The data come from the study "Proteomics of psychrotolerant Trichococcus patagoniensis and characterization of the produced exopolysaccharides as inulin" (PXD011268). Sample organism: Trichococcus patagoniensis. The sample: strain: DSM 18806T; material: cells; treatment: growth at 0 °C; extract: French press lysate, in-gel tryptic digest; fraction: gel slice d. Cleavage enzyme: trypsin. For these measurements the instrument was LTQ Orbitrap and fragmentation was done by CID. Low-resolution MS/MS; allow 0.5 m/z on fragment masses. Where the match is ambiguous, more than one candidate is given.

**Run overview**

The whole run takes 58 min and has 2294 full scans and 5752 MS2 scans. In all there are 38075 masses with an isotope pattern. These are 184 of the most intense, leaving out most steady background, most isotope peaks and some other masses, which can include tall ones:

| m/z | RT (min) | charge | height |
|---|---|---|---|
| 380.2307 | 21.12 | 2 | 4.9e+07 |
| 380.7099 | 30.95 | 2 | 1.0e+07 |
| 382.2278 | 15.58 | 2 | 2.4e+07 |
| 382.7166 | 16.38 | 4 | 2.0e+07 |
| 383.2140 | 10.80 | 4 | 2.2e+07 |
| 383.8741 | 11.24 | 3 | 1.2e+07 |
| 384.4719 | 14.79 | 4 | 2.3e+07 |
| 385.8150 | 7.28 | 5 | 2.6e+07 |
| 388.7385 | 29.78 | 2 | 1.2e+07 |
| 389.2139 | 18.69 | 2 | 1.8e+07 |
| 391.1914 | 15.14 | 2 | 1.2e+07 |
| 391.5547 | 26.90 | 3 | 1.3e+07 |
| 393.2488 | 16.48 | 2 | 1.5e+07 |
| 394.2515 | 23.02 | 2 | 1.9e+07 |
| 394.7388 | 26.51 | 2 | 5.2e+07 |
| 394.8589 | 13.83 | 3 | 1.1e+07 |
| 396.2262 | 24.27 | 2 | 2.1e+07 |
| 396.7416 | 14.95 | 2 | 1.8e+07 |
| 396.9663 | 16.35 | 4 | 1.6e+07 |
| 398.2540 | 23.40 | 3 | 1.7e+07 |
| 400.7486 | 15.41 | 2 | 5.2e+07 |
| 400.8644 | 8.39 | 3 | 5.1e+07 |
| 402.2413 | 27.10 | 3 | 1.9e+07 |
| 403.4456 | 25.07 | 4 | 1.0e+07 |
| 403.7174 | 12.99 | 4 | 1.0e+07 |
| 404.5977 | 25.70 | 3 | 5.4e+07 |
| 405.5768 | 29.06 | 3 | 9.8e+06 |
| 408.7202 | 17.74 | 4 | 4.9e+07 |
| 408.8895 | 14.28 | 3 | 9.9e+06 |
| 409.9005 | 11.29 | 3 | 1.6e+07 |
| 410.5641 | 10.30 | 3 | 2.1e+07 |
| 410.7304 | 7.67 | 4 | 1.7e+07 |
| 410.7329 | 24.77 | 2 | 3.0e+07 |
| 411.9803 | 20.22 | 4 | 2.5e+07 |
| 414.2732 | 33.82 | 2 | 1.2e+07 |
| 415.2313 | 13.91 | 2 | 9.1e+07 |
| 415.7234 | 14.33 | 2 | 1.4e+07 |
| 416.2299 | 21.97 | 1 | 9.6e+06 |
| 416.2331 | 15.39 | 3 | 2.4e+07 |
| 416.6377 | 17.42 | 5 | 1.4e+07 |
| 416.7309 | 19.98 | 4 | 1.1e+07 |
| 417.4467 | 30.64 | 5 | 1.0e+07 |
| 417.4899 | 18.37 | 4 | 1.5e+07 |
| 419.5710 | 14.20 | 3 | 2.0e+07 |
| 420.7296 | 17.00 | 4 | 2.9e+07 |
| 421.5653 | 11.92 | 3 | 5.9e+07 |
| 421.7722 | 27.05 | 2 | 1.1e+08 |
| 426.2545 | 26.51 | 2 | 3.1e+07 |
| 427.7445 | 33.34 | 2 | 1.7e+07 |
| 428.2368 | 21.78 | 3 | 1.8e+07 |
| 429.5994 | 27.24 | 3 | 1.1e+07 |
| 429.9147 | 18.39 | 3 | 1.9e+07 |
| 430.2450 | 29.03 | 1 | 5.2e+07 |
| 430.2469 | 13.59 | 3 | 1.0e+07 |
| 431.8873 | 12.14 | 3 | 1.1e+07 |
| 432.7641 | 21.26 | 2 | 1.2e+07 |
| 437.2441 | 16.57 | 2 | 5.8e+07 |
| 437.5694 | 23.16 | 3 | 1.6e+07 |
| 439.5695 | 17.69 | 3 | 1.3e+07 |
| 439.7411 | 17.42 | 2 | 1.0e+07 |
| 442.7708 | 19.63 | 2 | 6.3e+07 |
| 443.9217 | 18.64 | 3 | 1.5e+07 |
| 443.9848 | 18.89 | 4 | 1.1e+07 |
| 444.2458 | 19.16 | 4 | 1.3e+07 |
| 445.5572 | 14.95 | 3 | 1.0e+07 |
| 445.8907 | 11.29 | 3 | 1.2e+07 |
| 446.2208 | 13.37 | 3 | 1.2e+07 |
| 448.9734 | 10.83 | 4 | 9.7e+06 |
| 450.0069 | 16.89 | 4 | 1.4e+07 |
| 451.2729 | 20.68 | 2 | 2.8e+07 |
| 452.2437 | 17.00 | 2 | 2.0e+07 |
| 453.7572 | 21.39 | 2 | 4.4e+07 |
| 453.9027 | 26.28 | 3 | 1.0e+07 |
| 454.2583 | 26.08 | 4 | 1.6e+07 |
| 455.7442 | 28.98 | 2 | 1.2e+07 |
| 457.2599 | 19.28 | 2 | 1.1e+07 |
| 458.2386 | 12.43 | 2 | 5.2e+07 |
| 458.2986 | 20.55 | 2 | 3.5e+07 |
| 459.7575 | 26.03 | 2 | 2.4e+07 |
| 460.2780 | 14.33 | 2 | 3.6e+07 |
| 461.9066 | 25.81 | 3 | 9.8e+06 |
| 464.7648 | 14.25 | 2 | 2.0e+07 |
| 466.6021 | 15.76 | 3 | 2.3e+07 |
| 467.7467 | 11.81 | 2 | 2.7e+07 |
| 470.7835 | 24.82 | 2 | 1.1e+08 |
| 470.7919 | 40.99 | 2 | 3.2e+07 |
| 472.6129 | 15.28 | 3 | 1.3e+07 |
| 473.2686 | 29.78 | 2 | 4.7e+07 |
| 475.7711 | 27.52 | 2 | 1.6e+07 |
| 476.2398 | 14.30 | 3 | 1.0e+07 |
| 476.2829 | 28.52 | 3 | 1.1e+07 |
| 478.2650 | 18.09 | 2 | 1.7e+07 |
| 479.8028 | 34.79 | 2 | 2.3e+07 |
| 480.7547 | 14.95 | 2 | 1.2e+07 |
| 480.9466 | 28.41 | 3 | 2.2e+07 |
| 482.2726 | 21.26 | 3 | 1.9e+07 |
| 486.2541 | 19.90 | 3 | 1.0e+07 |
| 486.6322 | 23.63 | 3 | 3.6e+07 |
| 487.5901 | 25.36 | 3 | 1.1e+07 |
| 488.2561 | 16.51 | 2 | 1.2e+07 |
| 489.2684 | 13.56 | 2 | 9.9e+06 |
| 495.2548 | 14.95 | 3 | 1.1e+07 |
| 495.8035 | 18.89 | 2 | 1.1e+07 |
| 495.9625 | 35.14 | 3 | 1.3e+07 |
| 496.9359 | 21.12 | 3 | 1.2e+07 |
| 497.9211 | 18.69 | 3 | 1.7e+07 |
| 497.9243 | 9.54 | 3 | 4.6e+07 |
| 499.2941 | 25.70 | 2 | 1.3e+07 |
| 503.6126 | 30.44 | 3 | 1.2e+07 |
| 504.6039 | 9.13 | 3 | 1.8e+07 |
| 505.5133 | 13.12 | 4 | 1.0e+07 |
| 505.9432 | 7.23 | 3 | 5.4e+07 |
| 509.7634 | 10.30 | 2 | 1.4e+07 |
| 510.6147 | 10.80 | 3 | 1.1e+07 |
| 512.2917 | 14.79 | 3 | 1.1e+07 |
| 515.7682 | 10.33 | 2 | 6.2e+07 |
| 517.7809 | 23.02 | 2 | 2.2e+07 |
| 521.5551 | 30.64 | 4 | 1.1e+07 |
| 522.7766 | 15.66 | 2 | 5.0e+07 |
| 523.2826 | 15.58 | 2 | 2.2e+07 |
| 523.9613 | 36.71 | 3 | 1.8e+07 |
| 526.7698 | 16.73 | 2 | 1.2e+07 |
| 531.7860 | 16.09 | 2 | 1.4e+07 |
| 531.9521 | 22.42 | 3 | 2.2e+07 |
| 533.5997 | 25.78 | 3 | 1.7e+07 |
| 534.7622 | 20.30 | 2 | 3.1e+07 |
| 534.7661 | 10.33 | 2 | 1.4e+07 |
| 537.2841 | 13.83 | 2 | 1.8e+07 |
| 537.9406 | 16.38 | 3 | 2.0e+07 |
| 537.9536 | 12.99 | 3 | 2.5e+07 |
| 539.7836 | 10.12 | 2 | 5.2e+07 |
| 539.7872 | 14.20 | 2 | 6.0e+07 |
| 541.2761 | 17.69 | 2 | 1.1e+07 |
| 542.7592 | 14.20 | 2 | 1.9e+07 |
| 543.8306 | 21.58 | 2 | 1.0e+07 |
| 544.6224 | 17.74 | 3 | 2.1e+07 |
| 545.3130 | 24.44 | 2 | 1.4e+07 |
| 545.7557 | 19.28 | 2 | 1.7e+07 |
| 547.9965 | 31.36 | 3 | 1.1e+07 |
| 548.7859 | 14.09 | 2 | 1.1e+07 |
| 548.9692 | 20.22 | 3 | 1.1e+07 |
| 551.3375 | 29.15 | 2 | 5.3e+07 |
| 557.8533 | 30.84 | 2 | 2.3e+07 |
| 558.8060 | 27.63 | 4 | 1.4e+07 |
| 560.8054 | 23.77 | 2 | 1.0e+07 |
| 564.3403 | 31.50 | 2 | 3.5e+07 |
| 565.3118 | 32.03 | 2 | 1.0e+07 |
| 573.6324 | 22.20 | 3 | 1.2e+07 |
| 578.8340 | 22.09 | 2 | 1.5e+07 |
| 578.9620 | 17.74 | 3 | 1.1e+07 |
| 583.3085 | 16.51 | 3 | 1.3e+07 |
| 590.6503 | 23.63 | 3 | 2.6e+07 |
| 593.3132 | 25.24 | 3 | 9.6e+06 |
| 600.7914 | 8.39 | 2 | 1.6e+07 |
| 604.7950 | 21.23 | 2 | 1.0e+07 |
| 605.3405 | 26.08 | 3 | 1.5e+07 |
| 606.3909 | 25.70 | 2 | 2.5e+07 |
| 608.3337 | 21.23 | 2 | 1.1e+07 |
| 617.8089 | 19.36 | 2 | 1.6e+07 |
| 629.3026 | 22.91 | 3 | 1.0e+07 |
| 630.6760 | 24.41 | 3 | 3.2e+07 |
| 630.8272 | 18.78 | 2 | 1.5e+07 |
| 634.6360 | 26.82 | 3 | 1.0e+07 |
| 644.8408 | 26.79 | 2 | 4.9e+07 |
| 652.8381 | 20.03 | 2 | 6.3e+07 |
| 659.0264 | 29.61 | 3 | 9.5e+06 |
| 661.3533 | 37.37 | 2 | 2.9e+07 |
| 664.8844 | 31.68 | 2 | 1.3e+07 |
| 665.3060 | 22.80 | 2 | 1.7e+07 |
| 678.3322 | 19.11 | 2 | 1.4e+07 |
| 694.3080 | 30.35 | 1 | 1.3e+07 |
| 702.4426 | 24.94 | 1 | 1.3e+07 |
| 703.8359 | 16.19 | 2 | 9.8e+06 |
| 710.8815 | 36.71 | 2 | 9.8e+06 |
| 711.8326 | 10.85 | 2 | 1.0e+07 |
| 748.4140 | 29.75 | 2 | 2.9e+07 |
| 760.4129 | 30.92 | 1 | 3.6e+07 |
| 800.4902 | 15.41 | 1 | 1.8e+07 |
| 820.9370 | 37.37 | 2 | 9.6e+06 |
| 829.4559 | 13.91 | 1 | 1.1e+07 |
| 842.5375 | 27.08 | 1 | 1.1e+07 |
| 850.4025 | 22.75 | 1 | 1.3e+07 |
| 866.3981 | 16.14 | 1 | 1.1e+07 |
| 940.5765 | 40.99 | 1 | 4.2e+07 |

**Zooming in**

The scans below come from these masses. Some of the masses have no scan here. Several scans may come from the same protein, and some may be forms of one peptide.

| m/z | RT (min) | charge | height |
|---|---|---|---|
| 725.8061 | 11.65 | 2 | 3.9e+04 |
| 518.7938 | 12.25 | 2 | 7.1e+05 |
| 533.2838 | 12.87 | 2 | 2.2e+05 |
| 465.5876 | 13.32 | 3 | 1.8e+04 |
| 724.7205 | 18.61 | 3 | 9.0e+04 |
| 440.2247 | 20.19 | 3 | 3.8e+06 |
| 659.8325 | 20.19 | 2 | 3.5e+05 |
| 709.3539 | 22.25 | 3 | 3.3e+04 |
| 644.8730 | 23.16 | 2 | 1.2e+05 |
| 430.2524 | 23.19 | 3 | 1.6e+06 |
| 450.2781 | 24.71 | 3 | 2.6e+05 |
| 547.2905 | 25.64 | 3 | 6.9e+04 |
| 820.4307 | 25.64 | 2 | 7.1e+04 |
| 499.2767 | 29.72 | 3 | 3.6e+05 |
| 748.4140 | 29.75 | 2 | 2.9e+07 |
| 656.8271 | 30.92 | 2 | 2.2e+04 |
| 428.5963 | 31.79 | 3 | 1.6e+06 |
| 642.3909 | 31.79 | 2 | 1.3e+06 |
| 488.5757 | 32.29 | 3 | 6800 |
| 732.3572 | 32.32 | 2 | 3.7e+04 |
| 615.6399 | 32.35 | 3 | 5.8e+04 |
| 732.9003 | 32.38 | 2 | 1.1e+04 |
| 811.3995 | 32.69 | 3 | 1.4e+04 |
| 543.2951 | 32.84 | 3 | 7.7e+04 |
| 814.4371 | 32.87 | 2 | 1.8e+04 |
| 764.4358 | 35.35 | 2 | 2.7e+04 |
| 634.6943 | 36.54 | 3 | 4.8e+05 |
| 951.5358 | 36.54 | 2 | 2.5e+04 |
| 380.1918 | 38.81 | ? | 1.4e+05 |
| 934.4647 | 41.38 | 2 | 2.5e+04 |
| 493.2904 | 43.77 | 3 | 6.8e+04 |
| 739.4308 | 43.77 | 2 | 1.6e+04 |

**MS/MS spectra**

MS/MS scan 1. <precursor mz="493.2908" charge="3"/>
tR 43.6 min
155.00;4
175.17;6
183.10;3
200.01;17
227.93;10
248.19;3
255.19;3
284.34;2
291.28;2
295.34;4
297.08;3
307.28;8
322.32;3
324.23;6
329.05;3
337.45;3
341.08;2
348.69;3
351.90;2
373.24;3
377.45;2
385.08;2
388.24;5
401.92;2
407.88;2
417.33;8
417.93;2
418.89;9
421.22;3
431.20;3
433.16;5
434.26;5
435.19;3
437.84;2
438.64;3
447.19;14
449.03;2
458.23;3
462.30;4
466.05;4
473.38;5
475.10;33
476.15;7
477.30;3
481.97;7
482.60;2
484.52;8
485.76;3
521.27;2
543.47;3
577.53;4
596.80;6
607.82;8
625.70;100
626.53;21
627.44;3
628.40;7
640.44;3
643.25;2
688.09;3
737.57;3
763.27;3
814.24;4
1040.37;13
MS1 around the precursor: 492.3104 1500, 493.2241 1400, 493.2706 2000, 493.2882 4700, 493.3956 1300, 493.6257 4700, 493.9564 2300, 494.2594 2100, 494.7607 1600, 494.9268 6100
Marked peaks: {"y11 2+": 625.70, "a2": 200.01, "y9": 1040.37, "b2": 227.93, "y10 2+": 577.53, "y7 2+": 407.88}
Plausible peptides:
1) NLPLILPFAQSHK (prob. 0.80)
2) something unlisted (prob. 0.20)

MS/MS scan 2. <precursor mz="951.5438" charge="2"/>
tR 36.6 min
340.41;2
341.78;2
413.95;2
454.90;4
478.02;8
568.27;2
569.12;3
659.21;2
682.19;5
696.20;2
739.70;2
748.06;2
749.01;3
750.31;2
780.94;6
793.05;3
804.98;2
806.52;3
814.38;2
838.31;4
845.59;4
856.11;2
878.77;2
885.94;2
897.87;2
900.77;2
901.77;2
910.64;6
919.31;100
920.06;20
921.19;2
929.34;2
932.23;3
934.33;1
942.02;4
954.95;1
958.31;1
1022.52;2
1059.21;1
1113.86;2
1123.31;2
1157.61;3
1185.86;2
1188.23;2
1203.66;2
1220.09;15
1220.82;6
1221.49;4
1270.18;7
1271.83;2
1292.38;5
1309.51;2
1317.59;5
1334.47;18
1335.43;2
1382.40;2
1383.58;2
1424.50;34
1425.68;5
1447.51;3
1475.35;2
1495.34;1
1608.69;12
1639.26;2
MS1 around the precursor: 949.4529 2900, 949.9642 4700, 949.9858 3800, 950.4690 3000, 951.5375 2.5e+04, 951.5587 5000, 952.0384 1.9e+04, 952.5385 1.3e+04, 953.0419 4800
Marked peaks: {"b13": 1424.50, "y12": 1334.47, "b15": 1608.69, "y4": 478.02, "y14 2+": 780.94, "b6": 682.19, "b13 13C": 1425.68, "y12-NH3": 1317.59, "b4": 454.90, "y15 2+": 838.31, "y7": 793.05, "y13": 1447.51, "y9": 1022.52, "b12": 1309.51, "y12 13C": 1335.43}
Plausible peptides:
1) LIDIINPTTKTVDALM[Oxidation]K (prob. 0.99)

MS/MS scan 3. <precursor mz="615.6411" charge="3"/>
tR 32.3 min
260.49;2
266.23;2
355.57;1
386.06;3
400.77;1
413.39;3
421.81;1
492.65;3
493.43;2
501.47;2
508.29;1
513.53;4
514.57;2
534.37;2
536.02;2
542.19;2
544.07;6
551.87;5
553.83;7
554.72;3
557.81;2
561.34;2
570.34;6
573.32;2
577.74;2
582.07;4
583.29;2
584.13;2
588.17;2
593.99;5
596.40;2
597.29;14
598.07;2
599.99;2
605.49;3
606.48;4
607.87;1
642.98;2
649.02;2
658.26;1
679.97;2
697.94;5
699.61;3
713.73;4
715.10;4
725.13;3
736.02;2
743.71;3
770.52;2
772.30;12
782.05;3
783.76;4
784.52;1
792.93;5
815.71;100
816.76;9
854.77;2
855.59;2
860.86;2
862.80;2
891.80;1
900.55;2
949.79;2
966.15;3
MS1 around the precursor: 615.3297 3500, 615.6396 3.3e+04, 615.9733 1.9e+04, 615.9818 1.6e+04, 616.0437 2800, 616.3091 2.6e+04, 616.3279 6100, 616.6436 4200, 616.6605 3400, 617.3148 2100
Marked peaks: none
Plausible peptides: unidentified

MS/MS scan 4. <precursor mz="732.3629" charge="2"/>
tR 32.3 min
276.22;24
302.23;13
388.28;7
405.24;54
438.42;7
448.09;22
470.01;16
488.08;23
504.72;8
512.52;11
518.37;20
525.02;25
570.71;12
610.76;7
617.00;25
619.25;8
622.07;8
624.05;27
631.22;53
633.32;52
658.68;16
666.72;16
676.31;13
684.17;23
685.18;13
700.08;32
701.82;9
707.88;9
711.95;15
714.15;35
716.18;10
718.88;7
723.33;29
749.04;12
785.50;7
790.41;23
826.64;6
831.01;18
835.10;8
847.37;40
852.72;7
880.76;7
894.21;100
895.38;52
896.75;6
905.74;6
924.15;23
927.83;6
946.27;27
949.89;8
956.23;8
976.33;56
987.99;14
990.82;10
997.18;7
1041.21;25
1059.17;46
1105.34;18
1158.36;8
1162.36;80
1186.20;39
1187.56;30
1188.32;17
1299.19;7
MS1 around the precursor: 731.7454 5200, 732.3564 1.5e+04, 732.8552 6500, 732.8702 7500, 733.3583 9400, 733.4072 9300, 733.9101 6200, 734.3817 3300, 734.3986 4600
Marked peaks: {"y10": 1162.36, "y8": 976.33, "y3": 405.24, "y11 2+": 631.22, "y5": 633.32, "b10": 1059.17, "y7": 847.37, "precursor-H2O 2+": 723.33, "b9": 946.27, "b6": 617.00, "y2": 276.22, "b5": 488.08, "y4": 518.37, "y9": 1105.34, "b5-H2O": 470.01, "y12 2+": 666.72, "b3": 302.23, "y6-H2O": 716.18}
Plausible peptides:
1) MAVGEELTDIETR (prob. 0.99)

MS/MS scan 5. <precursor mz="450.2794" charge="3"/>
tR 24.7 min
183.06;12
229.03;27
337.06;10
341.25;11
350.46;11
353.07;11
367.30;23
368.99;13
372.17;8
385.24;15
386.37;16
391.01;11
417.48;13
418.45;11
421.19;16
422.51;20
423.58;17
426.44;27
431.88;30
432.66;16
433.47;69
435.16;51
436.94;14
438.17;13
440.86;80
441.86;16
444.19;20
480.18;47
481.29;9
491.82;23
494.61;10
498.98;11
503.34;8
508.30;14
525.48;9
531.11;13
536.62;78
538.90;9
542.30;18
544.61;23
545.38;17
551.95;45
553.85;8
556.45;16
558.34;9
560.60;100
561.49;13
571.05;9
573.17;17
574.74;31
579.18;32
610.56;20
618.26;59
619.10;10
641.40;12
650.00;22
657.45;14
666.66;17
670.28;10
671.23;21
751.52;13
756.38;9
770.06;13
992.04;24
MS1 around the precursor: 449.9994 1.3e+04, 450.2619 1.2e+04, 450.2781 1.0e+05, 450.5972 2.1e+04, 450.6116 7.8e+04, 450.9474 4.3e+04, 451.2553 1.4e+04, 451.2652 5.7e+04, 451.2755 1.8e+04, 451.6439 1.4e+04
Marked peaks: {"y10 2+": 560.60, "y11 2+": 618.26, "b8 2+": 435.16, "y4": 480.18, "y10-H2O 2+": 551.95, "y5": 579.18, "b2": 229.03, "y3 or y7-H2O 2+": 367.30, "b9 2+": 491.82, "b10 2+": 573.17, "y7": 751.52, "b6 2+": 350.46, "y4 13C": 481.29}
Plausible peptides:
1) LDKKLTAVIYGK (prob. 0.99)

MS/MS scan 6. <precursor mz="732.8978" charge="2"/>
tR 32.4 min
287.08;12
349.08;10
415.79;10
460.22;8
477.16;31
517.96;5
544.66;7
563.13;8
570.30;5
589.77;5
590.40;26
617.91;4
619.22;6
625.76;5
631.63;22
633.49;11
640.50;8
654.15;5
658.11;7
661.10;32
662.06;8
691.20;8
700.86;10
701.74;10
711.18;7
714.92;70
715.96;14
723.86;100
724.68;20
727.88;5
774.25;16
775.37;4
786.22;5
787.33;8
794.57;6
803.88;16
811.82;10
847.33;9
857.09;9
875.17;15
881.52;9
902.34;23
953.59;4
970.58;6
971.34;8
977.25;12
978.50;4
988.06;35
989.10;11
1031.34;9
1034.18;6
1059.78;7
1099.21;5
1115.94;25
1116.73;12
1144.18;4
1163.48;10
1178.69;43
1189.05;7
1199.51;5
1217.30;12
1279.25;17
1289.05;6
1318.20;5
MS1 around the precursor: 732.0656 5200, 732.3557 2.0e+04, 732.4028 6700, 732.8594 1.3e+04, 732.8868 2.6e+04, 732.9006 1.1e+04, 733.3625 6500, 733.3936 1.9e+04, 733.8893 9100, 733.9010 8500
Marked peaks: {"precursor-H2O 2+": 723.86, "y10": 1178.69, "b9": 988.06, "y6": 661.10, "y4": 477.16, "y8": 902.34, "y7": 774.25, "b8": 875.17, "b11": 1217.30, "b3": 287.08, "b9 13C": 989.10, "y3": 349.08, "b8-H2O": 857.09, "y9": 1031.34, "b6": 691.20, "b5": 563.13, "y6 13C": 662.06, "b7-NH3": 787.33, "b9-NH3": 971.34, "y10 2+": 589.77, "b11-H2O": 1199.51, "b7-H2O": 786.22, "y7 13C": 775.37}
Plausible peptides:
1) GQTFEQIALQTTK (prob. 0.90)

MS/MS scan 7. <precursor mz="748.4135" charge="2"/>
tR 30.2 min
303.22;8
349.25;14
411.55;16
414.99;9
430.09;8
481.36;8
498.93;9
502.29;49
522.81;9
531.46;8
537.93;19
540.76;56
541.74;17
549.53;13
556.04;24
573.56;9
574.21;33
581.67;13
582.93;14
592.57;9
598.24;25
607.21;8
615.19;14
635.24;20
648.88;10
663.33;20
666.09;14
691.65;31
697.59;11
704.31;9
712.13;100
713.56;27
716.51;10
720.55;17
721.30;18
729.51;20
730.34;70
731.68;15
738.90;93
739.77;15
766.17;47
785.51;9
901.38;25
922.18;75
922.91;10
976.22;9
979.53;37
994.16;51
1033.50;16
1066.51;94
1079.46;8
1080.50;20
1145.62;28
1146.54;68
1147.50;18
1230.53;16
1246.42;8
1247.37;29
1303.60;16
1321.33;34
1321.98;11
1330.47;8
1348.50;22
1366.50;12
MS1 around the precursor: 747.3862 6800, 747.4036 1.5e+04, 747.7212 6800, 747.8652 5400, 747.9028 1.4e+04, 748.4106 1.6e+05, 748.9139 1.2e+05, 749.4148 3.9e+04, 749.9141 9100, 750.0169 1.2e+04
Marked peaks: {"y6": 712.13, "y10": 1066.51, "y8": 922.18, "b11": 994.16, "y4": 502.29, "b9-H2O": 766.17, "y9": 979.53, "b14": 1321.33, "b7": 574.21, "y5-NH3": 598.24, "b7-H2O": 556.04, "b14-H2O": 1303.60, "y5": 615.19, "y9-H2O 2+": 481.36, "b5": 430.09}
Plausible peptides:
1) TGATVSGPIPLPTER (prob. 0.99)

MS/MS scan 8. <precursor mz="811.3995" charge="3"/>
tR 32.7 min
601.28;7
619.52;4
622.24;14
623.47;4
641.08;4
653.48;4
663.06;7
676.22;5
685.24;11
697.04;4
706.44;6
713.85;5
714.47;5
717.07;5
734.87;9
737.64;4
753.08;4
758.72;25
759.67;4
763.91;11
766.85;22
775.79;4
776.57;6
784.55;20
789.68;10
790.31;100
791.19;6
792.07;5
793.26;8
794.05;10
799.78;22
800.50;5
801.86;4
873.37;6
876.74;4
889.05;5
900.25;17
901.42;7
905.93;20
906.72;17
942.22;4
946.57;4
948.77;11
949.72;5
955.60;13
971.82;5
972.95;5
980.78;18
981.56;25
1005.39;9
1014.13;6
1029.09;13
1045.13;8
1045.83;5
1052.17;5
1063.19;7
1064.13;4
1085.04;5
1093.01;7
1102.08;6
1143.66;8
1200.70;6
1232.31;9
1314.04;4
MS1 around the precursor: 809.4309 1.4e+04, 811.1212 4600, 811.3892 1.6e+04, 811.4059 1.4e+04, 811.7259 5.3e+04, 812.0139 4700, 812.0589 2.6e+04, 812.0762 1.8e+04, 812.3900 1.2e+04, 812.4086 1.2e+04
Marked peaks: {"b14 2+": 766.85, "b16 2+": 905.93, "y16 2+": 980.78, "y7": 900.25, "y5": 622.24, "b18 2+": 1029.09, "b17 2+": 955.60, "b13 2+": 685.24, "y12 2+": 763.91, "b12": 1232.31, "b10": 1005.39, "y17 2+": 1045.13, "y7 13C": 901.42, "y18 2+": 1102.08, "b7": 676.22}
Plausible peptides:
1) SAANKGM[Oxidation]TEVLNHYYDVFQTK (prob. 0.99)

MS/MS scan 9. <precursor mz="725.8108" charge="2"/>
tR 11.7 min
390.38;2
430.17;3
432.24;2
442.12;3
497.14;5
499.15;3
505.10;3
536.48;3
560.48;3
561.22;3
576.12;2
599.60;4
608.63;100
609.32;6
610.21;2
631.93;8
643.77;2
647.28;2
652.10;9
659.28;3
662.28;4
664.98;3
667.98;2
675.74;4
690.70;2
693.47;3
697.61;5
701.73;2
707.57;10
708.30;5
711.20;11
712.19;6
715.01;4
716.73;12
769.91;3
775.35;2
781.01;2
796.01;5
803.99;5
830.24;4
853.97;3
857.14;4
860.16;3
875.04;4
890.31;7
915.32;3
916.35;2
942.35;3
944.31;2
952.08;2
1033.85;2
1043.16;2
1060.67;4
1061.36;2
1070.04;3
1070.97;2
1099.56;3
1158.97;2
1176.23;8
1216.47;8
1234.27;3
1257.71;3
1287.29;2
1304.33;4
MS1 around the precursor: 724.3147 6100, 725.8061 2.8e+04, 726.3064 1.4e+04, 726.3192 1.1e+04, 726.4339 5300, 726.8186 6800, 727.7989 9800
Marked peaks: {"y11 2+": 608.63, "precursor-H2O 2+": 716.73, "y12 2+": 652.10, "b11": 1176.23, "y11": 1216.47, "y8": 890.31, "b7": 803.99, "b8-H2O": 857.14, "b12": 1304.33, "b8": 875.04, "y4": 505.10, "b5": 561.22, "y5": 576.12, "b12-NH3": 1287.29, "b10-H2O": 1043.16, "b10": 1061.36}
Plausible peptides:
1) FSPNDDQAADDKQ (prob. 0.99)

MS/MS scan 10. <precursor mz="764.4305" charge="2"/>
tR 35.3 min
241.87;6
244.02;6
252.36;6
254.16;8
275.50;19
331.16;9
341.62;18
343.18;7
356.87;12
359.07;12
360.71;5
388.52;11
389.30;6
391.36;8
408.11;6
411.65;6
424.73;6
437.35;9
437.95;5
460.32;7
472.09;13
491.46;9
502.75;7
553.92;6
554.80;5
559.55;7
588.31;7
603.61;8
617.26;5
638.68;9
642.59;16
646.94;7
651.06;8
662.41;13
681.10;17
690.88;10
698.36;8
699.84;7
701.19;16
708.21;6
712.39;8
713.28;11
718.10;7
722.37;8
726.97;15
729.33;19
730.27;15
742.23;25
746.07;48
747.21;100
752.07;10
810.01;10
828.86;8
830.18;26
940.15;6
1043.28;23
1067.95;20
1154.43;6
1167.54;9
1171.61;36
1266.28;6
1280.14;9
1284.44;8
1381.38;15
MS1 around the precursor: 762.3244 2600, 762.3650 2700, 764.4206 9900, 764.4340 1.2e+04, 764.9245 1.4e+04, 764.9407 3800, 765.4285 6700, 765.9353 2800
Marked peaks: {"y10": 1171.61, "y7": 830.18, "y9": 1043.28, "b6-NH3": 681.10, "y6": 701.19, "y11 2+": 642.59, "b12": 1381.38, "b3": 356.87, "b7-NH3": 810.01, "b10": 1167.54, "y12-H2O 2+ or b6": 698.36, "y11": 1284.44, "y5": 588.31, "b2": 244.02, "b8": 940.15, "y10-NH3": 1154.43}
Plausible peptides:
1) NEIQNVELQVITK (prob. 0.99)

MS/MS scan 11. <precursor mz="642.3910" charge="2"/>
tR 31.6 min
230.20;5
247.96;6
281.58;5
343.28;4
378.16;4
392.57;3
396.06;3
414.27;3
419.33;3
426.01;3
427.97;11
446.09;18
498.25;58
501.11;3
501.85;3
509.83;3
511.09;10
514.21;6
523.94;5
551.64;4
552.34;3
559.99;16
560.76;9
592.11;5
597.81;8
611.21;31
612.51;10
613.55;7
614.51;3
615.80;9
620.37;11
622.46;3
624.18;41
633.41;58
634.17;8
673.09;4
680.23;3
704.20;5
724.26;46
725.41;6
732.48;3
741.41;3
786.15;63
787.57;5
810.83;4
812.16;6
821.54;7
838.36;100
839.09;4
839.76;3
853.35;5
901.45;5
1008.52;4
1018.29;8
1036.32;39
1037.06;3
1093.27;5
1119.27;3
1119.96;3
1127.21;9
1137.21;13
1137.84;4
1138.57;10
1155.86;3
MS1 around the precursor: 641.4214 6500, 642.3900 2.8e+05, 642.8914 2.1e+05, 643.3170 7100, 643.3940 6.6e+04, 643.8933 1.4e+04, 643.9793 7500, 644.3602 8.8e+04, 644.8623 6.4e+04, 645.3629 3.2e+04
Marked peaks: {"b7": 838.36, "y7": 786.15, "precursor-H2O 2+": 633.41, "b4": 498.25, "b6": 724.26, "b9": 1036.32, "b5": 611.21, "y4": 446.09, "y5": 559.99, "b10": 1137.21, "y4-H2O": 427.97, "y10": 1127.21, "b9-H2O": 1018.29, "y2": 247.96, "b6 13C": 725.41, "y8": 901.45, "y6": 673.09}
Plausible peptides:
1) RLIDIINPTTK (prob. 0.99)

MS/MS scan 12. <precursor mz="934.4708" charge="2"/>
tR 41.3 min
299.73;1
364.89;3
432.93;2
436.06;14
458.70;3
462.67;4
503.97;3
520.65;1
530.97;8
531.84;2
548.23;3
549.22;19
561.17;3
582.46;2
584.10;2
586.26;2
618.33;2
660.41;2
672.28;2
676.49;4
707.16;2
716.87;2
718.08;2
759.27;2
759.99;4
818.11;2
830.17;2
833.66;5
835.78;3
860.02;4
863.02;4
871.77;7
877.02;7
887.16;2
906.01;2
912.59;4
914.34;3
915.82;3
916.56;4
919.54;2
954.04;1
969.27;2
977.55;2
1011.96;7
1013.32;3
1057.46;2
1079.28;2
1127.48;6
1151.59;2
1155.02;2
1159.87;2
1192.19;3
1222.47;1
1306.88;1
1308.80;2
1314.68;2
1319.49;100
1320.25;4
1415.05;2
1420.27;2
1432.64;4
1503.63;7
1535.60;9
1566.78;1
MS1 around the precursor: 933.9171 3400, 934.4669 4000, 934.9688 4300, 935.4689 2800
Marked peaks: {"y12": 1319.49, "b5": 549.22, "b4": 436.06, "b14": 1535.60, "b5-H2O": 530.97, "y14": 1503.63, "y13": 1432.64, "b9-H2O": 914.34, "y5": 561.17, "b3": 364.89, "b10": 1079.28, "y13 2+": 716.87, "b5-H2O 13C": 531.84}
Plausible peptides:
1) NSYAIPATNFIDLDSAR (prob. 0.99)

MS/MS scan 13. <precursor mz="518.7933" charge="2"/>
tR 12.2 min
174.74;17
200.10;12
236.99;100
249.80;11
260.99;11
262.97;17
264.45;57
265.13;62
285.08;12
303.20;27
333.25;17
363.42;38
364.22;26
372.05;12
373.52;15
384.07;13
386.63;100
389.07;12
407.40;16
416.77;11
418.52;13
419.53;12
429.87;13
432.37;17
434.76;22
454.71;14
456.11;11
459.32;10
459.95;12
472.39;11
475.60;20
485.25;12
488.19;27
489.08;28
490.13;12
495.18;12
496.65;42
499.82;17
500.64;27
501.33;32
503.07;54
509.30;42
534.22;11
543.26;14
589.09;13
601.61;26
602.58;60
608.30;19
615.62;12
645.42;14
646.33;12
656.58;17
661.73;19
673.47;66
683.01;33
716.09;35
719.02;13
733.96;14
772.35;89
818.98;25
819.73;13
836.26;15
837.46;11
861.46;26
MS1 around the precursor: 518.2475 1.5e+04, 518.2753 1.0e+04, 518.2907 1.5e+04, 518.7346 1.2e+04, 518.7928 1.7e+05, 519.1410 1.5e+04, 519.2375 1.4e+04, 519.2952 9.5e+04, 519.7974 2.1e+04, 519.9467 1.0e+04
Marked peaks: {"a2": 236.99, "y7 2+": 386.63, "y7": 772.35, "y6": 673.47, "b2": 265.13, "y5": 602.58, "y4": 503.07, "y2": 303.20, "y3": 432.37, "b5": 534.22}
Plausible peptides:
1) TYVAVAEKR (prob. 0.99)

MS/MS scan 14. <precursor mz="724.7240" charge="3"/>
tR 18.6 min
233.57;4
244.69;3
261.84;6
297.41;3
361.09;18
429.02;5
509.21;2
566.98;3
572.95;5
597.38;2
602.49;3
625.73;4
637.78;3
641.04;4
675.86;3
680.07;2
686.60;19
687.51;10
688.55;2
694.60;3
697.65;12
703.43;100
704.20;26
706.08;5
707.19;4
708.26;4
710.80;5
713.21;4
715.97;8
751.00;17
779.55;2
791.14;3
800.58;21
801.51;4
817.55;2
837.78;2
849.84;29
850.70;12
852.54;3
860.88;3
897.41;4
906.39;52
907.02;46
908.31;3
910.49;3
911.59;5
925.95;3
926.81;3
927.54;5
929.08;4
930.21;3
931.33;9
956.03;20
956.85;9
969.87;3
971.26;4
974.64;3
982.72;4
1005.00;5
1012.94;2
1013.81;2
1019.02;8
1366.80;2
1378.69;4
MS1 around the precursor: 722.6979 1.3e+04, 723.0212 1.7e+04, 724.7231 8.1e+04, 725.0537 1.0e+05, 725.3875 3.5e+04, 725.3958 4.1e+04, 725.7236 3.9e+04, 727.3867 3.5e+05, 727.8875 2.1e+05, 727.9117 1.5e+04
Marked peaks: {"y17 2+": 906.39, "y16 2+": 849.84, "y15 2+": 800.58, "y18 2+": 956.03, "y13 2+": 686.60, "b3": 361.09, "y14 2+": 751.00, "y9": 931.33, "b2": 261.84, "b18 2+": 969.87, "y19 2+": 1012.94}
Plausible peptides:
1) M[Oxidation]NVLVVKGNNRPAEEAISSK (prob. 0.99)

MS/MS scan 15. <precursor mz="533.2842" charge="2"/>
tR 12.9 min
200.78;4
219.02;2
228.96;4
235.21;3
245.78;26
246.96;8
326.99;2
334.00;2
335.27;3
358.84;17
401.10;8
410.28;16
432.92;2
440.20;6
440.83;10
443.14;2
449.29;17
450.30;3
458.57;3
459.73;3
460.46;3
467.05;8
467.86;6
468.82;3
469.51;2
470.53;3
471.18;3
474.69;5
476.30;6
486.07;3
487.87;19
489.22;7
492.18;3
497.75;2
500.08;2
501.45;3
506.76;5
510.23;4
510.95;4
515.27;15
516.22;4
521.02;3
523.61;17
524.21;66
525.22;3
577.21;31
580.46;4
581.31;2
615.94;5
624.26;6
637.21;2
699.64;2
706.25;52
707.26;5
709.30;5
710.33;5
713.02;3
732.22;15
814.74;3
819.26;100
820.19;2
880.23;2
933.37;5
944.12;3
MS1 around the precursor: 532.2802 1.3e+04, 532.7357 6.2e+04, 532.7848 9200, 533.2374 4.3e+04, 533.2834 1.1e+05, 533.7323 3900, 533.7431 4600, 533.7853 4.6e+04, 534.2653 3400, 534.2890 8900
Marked peaks: none
Plausible peptides: unidentified

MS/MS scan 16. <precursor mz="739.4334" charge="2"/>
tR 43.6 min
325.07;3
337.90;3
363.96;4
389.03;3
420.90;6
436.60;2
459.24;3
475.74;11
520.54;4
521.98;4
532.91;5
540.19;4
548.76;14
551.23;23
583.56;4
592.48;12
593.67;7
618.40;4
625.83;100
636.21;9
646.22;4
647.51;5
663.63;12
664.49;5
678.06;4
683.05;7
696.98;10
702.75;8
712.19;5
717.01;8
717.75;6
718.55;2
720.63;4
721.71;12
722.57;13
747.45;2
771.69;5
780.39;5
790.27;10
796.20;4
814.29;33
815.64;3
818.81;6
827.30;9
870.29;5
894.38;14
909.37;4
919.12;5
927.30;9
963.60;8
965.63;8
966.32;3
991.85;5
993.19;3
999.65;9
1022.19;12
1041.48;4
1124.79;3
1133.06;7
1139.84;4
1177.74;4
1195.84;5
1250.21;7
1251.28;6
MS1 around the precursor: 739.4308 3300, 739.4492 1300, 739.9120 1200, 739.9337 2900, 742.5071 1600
Marked peaks: {"y11 2+": 625.83, "y7": 814.29, "b5": 551.23, "y8": 927.30, "y8-H2O": 909.37, "b6-H2O": 646.22, "y7-H2O": 796.20, "b3": 325.07}
Plausible peptides:
1) NLPLILPFAQSHK (prob. 0.99)

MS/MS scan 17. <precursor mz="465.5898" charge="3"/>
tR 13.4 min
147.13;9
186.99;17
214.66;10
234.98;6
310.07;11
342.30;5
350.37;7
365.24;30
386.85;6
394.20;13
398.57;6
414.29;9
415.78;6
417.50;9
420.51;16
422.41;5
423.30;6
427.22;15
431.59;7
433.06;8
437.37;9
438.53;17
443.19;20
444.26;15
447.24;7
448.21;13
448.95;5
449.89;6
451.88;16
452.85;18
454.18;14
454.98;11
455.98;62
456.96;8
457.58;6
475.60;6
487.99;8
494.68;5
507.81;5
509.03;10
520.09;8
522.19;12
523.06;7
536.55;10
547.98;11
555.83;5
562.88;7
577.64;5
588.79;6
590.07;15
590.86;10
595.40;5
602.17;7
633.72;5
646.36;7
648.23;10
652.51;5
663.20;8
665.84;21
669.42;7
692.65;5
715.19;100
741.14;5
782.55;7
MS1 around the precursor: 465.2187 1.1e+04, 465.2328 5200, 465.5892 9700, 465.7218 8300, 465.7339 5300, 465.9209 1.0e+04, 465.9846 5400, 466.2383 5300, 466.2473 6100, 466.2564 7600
Marked peaks: none
Plausible peptides: unknown

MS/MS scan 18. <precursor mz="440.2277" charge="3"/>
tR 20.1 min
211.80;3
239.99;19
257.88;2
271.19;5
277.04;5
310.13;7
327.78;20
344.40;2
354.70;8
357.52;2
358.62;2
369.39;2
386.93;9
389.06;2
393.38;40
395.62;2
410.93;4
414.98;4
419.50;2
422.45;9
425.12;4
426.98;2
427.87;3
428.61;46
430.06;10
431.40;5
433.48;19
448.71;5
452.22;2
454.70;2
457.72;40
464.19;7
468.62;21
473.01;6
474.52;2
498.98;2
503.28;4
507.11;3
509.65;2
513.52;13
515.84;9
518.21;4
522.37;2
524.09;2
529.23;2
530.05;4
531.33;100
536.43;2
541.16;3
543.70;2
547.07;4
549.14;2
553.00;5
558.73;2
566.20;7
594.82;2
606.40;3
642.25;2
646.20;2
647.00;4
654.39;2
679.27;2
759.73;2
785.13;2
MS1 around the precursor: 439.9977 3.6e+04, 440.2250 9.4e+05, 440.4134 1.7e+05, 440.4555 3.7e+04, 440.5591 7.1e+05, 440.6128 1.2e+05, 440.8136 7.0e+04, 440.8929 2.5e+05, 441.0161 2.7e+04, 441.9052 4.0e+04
Marked peaks: {"y8 2+": 531.33, "y7 2+": 457.72, "y6 2+": 393.38, "y5 2+": 327.78, "b2-H2O": 239.99, "y8 3+": 354.70}
Plausible peptides:
1) EQFEMLTHKR (prob. 0.98)

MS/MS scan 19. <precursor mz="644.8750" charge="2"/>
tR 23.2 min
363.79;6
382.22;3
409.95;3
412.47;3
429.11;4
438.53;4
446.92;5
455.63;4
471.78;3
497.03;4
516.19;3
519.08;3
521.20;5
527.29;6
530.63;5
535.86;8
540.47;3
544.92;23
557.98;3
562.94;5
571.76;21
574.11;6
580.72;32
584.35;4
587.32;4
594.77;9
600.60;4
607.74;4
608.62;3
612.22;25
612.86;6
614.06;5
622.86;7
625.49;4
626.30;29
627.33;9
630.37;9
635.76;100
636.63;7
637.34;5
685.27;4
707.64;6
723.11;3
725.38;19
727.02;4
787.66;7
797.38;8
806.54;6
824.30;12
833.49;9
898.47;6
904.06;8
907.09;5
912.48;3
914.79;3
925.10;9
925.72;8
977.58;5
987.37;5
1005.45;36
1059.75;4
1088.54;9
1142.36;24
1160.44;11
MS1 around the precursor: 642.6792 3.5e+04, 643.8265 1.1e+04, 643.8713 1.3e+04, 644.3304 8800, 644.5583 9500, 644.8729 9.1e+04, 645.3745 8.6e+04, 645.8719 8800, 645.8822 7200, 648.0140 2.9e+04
Marked peaks: {"precursor-H2O 2+": 635.76, "b9": 1005.45, "y5": 612.22, "b10": 1142.36, "y9 2+": 544.92, "b10 2+": 571.76, "y6": 725.38, "y7": 824.30, "y9": 1088.54, "b7": 833.49, "y9-H2O 2+": 535.86, "y8": 925.72, "b9-H2O": 987.37}
Plausible peptides:
1) SLYTVIRATHK (prob. 0.99)

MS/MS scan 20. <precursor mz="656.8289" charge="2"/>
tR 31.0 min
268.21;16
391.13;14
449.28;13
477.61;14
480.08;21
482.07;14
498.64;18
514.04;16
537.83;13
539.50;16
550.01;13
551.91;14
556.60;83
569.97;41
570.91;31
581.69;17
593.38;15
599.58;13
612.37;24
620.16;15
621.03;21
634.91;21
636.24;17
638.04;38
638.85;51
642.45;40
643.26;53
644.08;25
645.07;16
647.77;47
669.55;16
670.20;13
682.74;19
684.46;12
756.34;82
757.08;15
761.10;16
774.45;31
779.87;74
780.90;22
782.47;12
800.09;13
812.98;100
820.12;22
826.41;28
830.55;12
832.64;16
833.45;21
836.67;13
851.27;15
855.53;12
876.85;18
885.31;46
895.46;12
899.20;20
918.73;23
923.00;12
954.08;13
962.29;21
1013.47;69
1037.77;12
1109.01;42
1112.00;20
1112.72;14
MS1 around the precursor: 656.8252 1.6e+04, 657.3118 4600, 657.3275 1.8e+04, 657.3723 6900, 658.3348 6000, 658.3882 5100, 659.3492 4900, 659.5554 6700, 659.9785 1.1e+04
Marked peaks: {"y9 2+": 556.60, "y6": 756.34, "y8": 1013.47, "y5": 643.26, "precursor-H2O 2+": 647.77, "y7": 885.31, "y5 13C": 644.08, "b7": 833.45, "y4": 480.08, "b8": 962.29, "b6": 670.20}
Plausible peptides:
1) AEVQEIYEFGK (prob. 0.99)

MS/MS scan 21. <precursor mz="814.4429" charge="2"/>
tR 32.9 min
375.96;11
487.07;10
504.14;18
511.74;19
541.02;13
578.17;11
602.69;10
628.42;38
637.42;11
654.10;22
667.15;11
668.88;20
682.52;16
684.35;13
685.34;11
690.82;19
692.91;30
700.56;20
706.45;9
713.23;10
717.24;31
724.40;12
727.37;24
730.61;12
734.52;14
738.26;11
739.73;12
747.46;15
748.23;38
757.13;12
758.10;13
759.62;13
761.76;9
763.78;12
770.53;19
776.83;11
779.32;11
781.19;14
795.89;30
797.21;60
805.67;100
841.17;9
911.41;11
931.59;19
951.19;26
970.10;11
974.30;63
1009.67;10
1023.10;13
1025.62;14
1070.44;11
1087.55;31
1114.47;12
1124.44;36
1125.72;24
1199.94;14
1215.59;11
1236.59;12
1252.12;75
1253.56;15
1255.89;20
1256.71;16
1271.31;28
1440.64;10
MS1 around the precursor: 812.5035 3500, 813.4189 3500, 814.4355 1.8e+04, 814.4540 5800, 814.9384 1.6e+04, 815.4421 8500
Marked peaks: {"precursor-H2O 2+": 805.67, "y8": 974.30, "b13 2+ or y13-H2O 2+": 748.23, "b10": 1124.44, "y6": 717.24, "y9": 1087.55, "b6": 654.10, "y4": 504.14, "y11-H2O": 1253.56, "b5": 541.02, "b8": 911.41, "y3": 375.96, "y9-NH3": 1070.44, "y4-NH3": 487.07}
Plausible peptides:
1) NLEALIKENVQKND (prob. 0.99)

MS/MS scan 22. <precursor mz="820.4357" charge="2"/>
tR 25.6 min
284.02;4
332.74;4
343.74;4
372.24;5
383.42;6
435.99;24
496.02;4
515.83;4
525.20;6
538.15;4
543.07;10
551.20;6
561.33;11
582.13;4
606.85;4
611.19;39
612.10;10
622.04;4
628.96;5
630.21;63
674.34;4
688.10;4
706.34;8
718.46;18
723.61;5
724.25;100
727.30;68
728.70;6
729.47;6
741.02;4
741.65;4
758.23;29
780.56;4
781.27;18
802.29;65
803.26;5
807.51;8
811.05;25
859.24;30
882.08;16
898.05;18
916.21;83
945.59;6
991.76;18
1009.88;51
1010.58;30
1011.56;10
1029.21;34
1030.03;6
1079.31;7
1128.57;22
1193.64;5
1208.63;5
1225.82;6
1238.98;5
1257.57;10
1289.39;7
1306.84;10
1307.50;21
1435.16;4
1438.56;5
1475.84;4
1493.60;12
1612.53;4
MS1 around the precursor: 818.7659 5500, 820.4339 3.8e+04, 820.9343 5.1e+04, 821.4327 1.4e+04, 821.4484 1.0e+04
Marked peaks: {"b7": 724.25, "y9": 916.21, "y14 2+": 727.30, "y6": 630.21, "b6": 611.19, "y8": 859.24, "y7": 758.23, "precursor-H2O 2+": 811.05, "y11": 1128.57, "b13": 1307.50, "y14-H2O 2+": 718.46, "b8": 781.27, "b15": 1493.60, "b6 13C": 612.10, "y12": 1257.57, "b7-H2O": 706.34, "b13-H2O": 1289.39, "b12": 1208.63, "b3": 284.02}
Plausible peptides:
1) GEPVEVLGTQPTVGEK (prob. 0.99)

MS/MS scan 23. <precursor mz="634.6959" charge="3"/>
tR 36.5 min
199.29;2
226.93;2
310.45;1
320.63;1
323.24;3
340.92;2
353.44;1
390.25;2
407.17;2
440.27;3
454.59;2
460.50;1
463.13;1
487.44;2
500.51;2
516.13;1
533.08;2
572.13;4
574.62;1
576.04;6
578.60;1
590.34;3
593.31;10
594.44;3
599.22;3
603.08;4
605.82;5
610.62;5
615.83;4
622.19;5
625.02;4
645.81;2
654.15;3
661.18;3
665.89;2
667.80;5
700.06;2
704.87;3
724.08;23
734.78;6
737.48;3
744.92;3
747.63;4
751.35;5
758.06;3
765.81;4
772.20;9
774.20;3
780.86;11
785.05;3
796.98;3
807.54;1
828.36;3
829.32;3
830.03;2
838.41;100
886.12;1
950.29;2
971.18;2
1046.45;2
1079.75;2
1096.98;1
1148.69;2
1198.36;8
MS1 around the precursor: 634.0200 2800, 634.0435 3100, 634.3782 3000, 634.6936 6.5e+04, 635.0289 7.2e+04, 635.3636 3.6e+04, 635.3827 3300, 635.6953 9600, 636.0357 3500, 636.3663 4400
Marked peaks: {"y15 2+": 838.41, "y13 2+": 724.08, "y14 2+": 780.86, "y5": 593.31, "y14-H2O 2+": 772.20, "b11 2+": 605.82, "y12 2+": 667.80, "y5 13C": 594.44, "y3": 407.17}
Plausible peptides:
1) LIDIINPTTKTVDALM[Oxidation]K (prob. 0.99)

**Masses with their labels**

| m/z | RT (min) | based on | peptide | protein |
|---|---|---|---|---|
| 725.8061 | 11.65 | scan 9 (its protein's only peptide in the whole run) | FSPNDDQAADDKQ | Two-component system response regulator ResD (A0A2T5ILJ6) (rests on one peptide) |
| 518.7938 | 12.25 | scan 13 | TYVAVAEKR | Fructose-bisphosphate aldolase class II/tagatose 1,6-diphosphate aldolase GatY/KbaY (A0A2T5IJH8) |
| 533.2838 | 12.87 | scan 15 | unlabelled | - |
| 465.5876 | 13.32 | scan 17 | unlabelled | - |
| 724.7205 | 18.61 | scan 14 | M[Oxidation]NVLVVKGNNRPAEEAISSK | azoR |
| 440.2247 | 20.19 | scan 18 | EQFEMLTHKR | rpsJ |
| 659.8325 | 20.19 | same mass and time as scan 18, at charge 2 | EQFEMLTHKR | rpsJ |
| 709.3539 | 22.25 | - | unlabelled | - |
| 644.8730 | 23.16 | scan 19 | SLYTVIRATHK | rpsJ |
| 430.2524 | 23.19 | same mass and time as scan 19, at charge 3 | SLYTVIRATHK | rpsJ |
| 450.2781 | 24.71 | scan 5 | LDKKLTAVIYGK | rplY |
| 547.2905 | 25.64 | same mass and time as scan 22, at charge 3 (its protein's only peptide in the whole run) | GEPVEVLGTQPTVGEK | Thiol peroxidase (Atypical 2-Cys peroxiredoxin) (A0A2T5IR83) (rests on one peptide) |
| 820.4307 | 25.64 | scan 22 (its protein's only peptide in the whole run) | GEPVEVLGTQPTVGEK | Thiol peroxidase (Atypical 2-Cys peroxiredoxin) (A0A2T5IR83) (rests on one peptide) |
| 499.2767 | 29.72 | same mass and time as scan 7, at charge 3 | TGATVSGPIPLPTER | rpsJ |
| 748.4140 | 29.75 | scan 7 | TGATVSGPIPLPTER | rpsJ |
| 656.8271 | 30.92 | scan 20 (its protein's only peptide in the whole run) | AEVQEIYEFGK | Cof subfamily protein (Haloacid dehalogenase superfamily)/HAD superfamily hydrolase (TIGR01484 family) (A0A2T5IQH3) (rests on one peptide) |
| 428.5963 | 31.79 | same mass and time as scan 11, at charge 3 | RLIDIINPTTK | rpsJ |
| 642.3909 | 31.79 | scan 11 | RLIDIINPTTK | rpsJ |
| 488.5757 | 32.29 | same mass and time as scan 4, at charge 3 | MAVGEELTDIETR | azoR |
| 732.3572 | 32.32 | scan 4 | MAVGEELTDIETR | azoR |
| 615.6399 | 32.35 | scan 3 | unlabelled | - |
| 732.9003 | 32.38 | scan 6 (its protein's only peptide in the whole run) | GQTFEQIALQTTK | TatD DNase family protein (A0A2T5IPC3) (rests on one peptide) |
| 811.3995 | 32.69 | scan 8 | SAANKGM[Oxidation]TEVLNHYYDVFQTK | Fructose-bisphosphate aldolase class II/tagatose 1,6-diphosphate aldolase GatY/KbaY (A0A2T5IJH8) |
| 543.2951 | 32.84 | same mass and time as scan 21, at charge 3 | NLEALIKENVQKND | hprK |
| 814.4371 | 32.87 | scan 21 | NLEALIKENVQKND | hprK |
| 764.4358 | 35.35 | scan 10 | NEIQNVELQVITK | rplY |
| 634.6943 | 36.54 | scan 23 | LIDIINPTTKTVDALM[Oxidation]K | rpsJ |
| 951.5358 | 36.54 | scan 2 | LIDIINPTTKTVDALM[Oxidation]K | rpsJ |
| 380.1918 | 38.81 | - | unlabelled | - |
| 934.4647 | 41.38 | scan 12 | NSYAIPATNFIDLDSAR | Fructose-bisphosphate aldolase class II/tagatose 1,6-diphosphate aldolase GatY/KbaY (A0A2T5IJH8) |
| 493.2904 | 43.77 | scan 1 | NLPLILPFAQSHK (uncertain) | Fructose-bisphosphate aldolase class II/tagatose 1,6-diphosphate aldolase GatY/KbaY (A0A2T5IJH8), if the peptide is right |
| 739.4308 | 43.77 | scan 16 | NLPLILPFAQSHK | Fructose-bisphosphate aldolase class II/tagatose 1,6-diphosphate aldolase GatY/KbaY (A0A2T5IJH8) |

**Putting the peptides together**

- Scans 2, 7, 11, 18, 19 and 23: 5 peptides of Small ribosomal subunit protein uS10 (rpsJ, A0A2T5IPA1). These scans cover residues 32-57 and 63-89 of its 102 residues.
- Scans 4 and 14: 2 peptides of FMN dependent NADH:quinone oxidoreductase (azoR, A0A2T5IQF3). These scans cover residues 1-20 and 61-73 of its 208 residues.
- Scans 5 and 10: 2 peptides of Large ribosomal subunit protein bL25 (rplY, A0A2T5IE17). These scans cover residues 21-32 and 83-95 of its 198 residues.
- Scans 8, 12, 13 and 16: 4 peptides of Fructose-bisphosphate aldolase class II/tagatose 1,6-diphosphate aldolase GatY/KbaY (C8U37_11144, A0A2T5IJH8). These scans cover residues 15-53 and 255-275 of its 277 residues. Scan 1 may belong here too.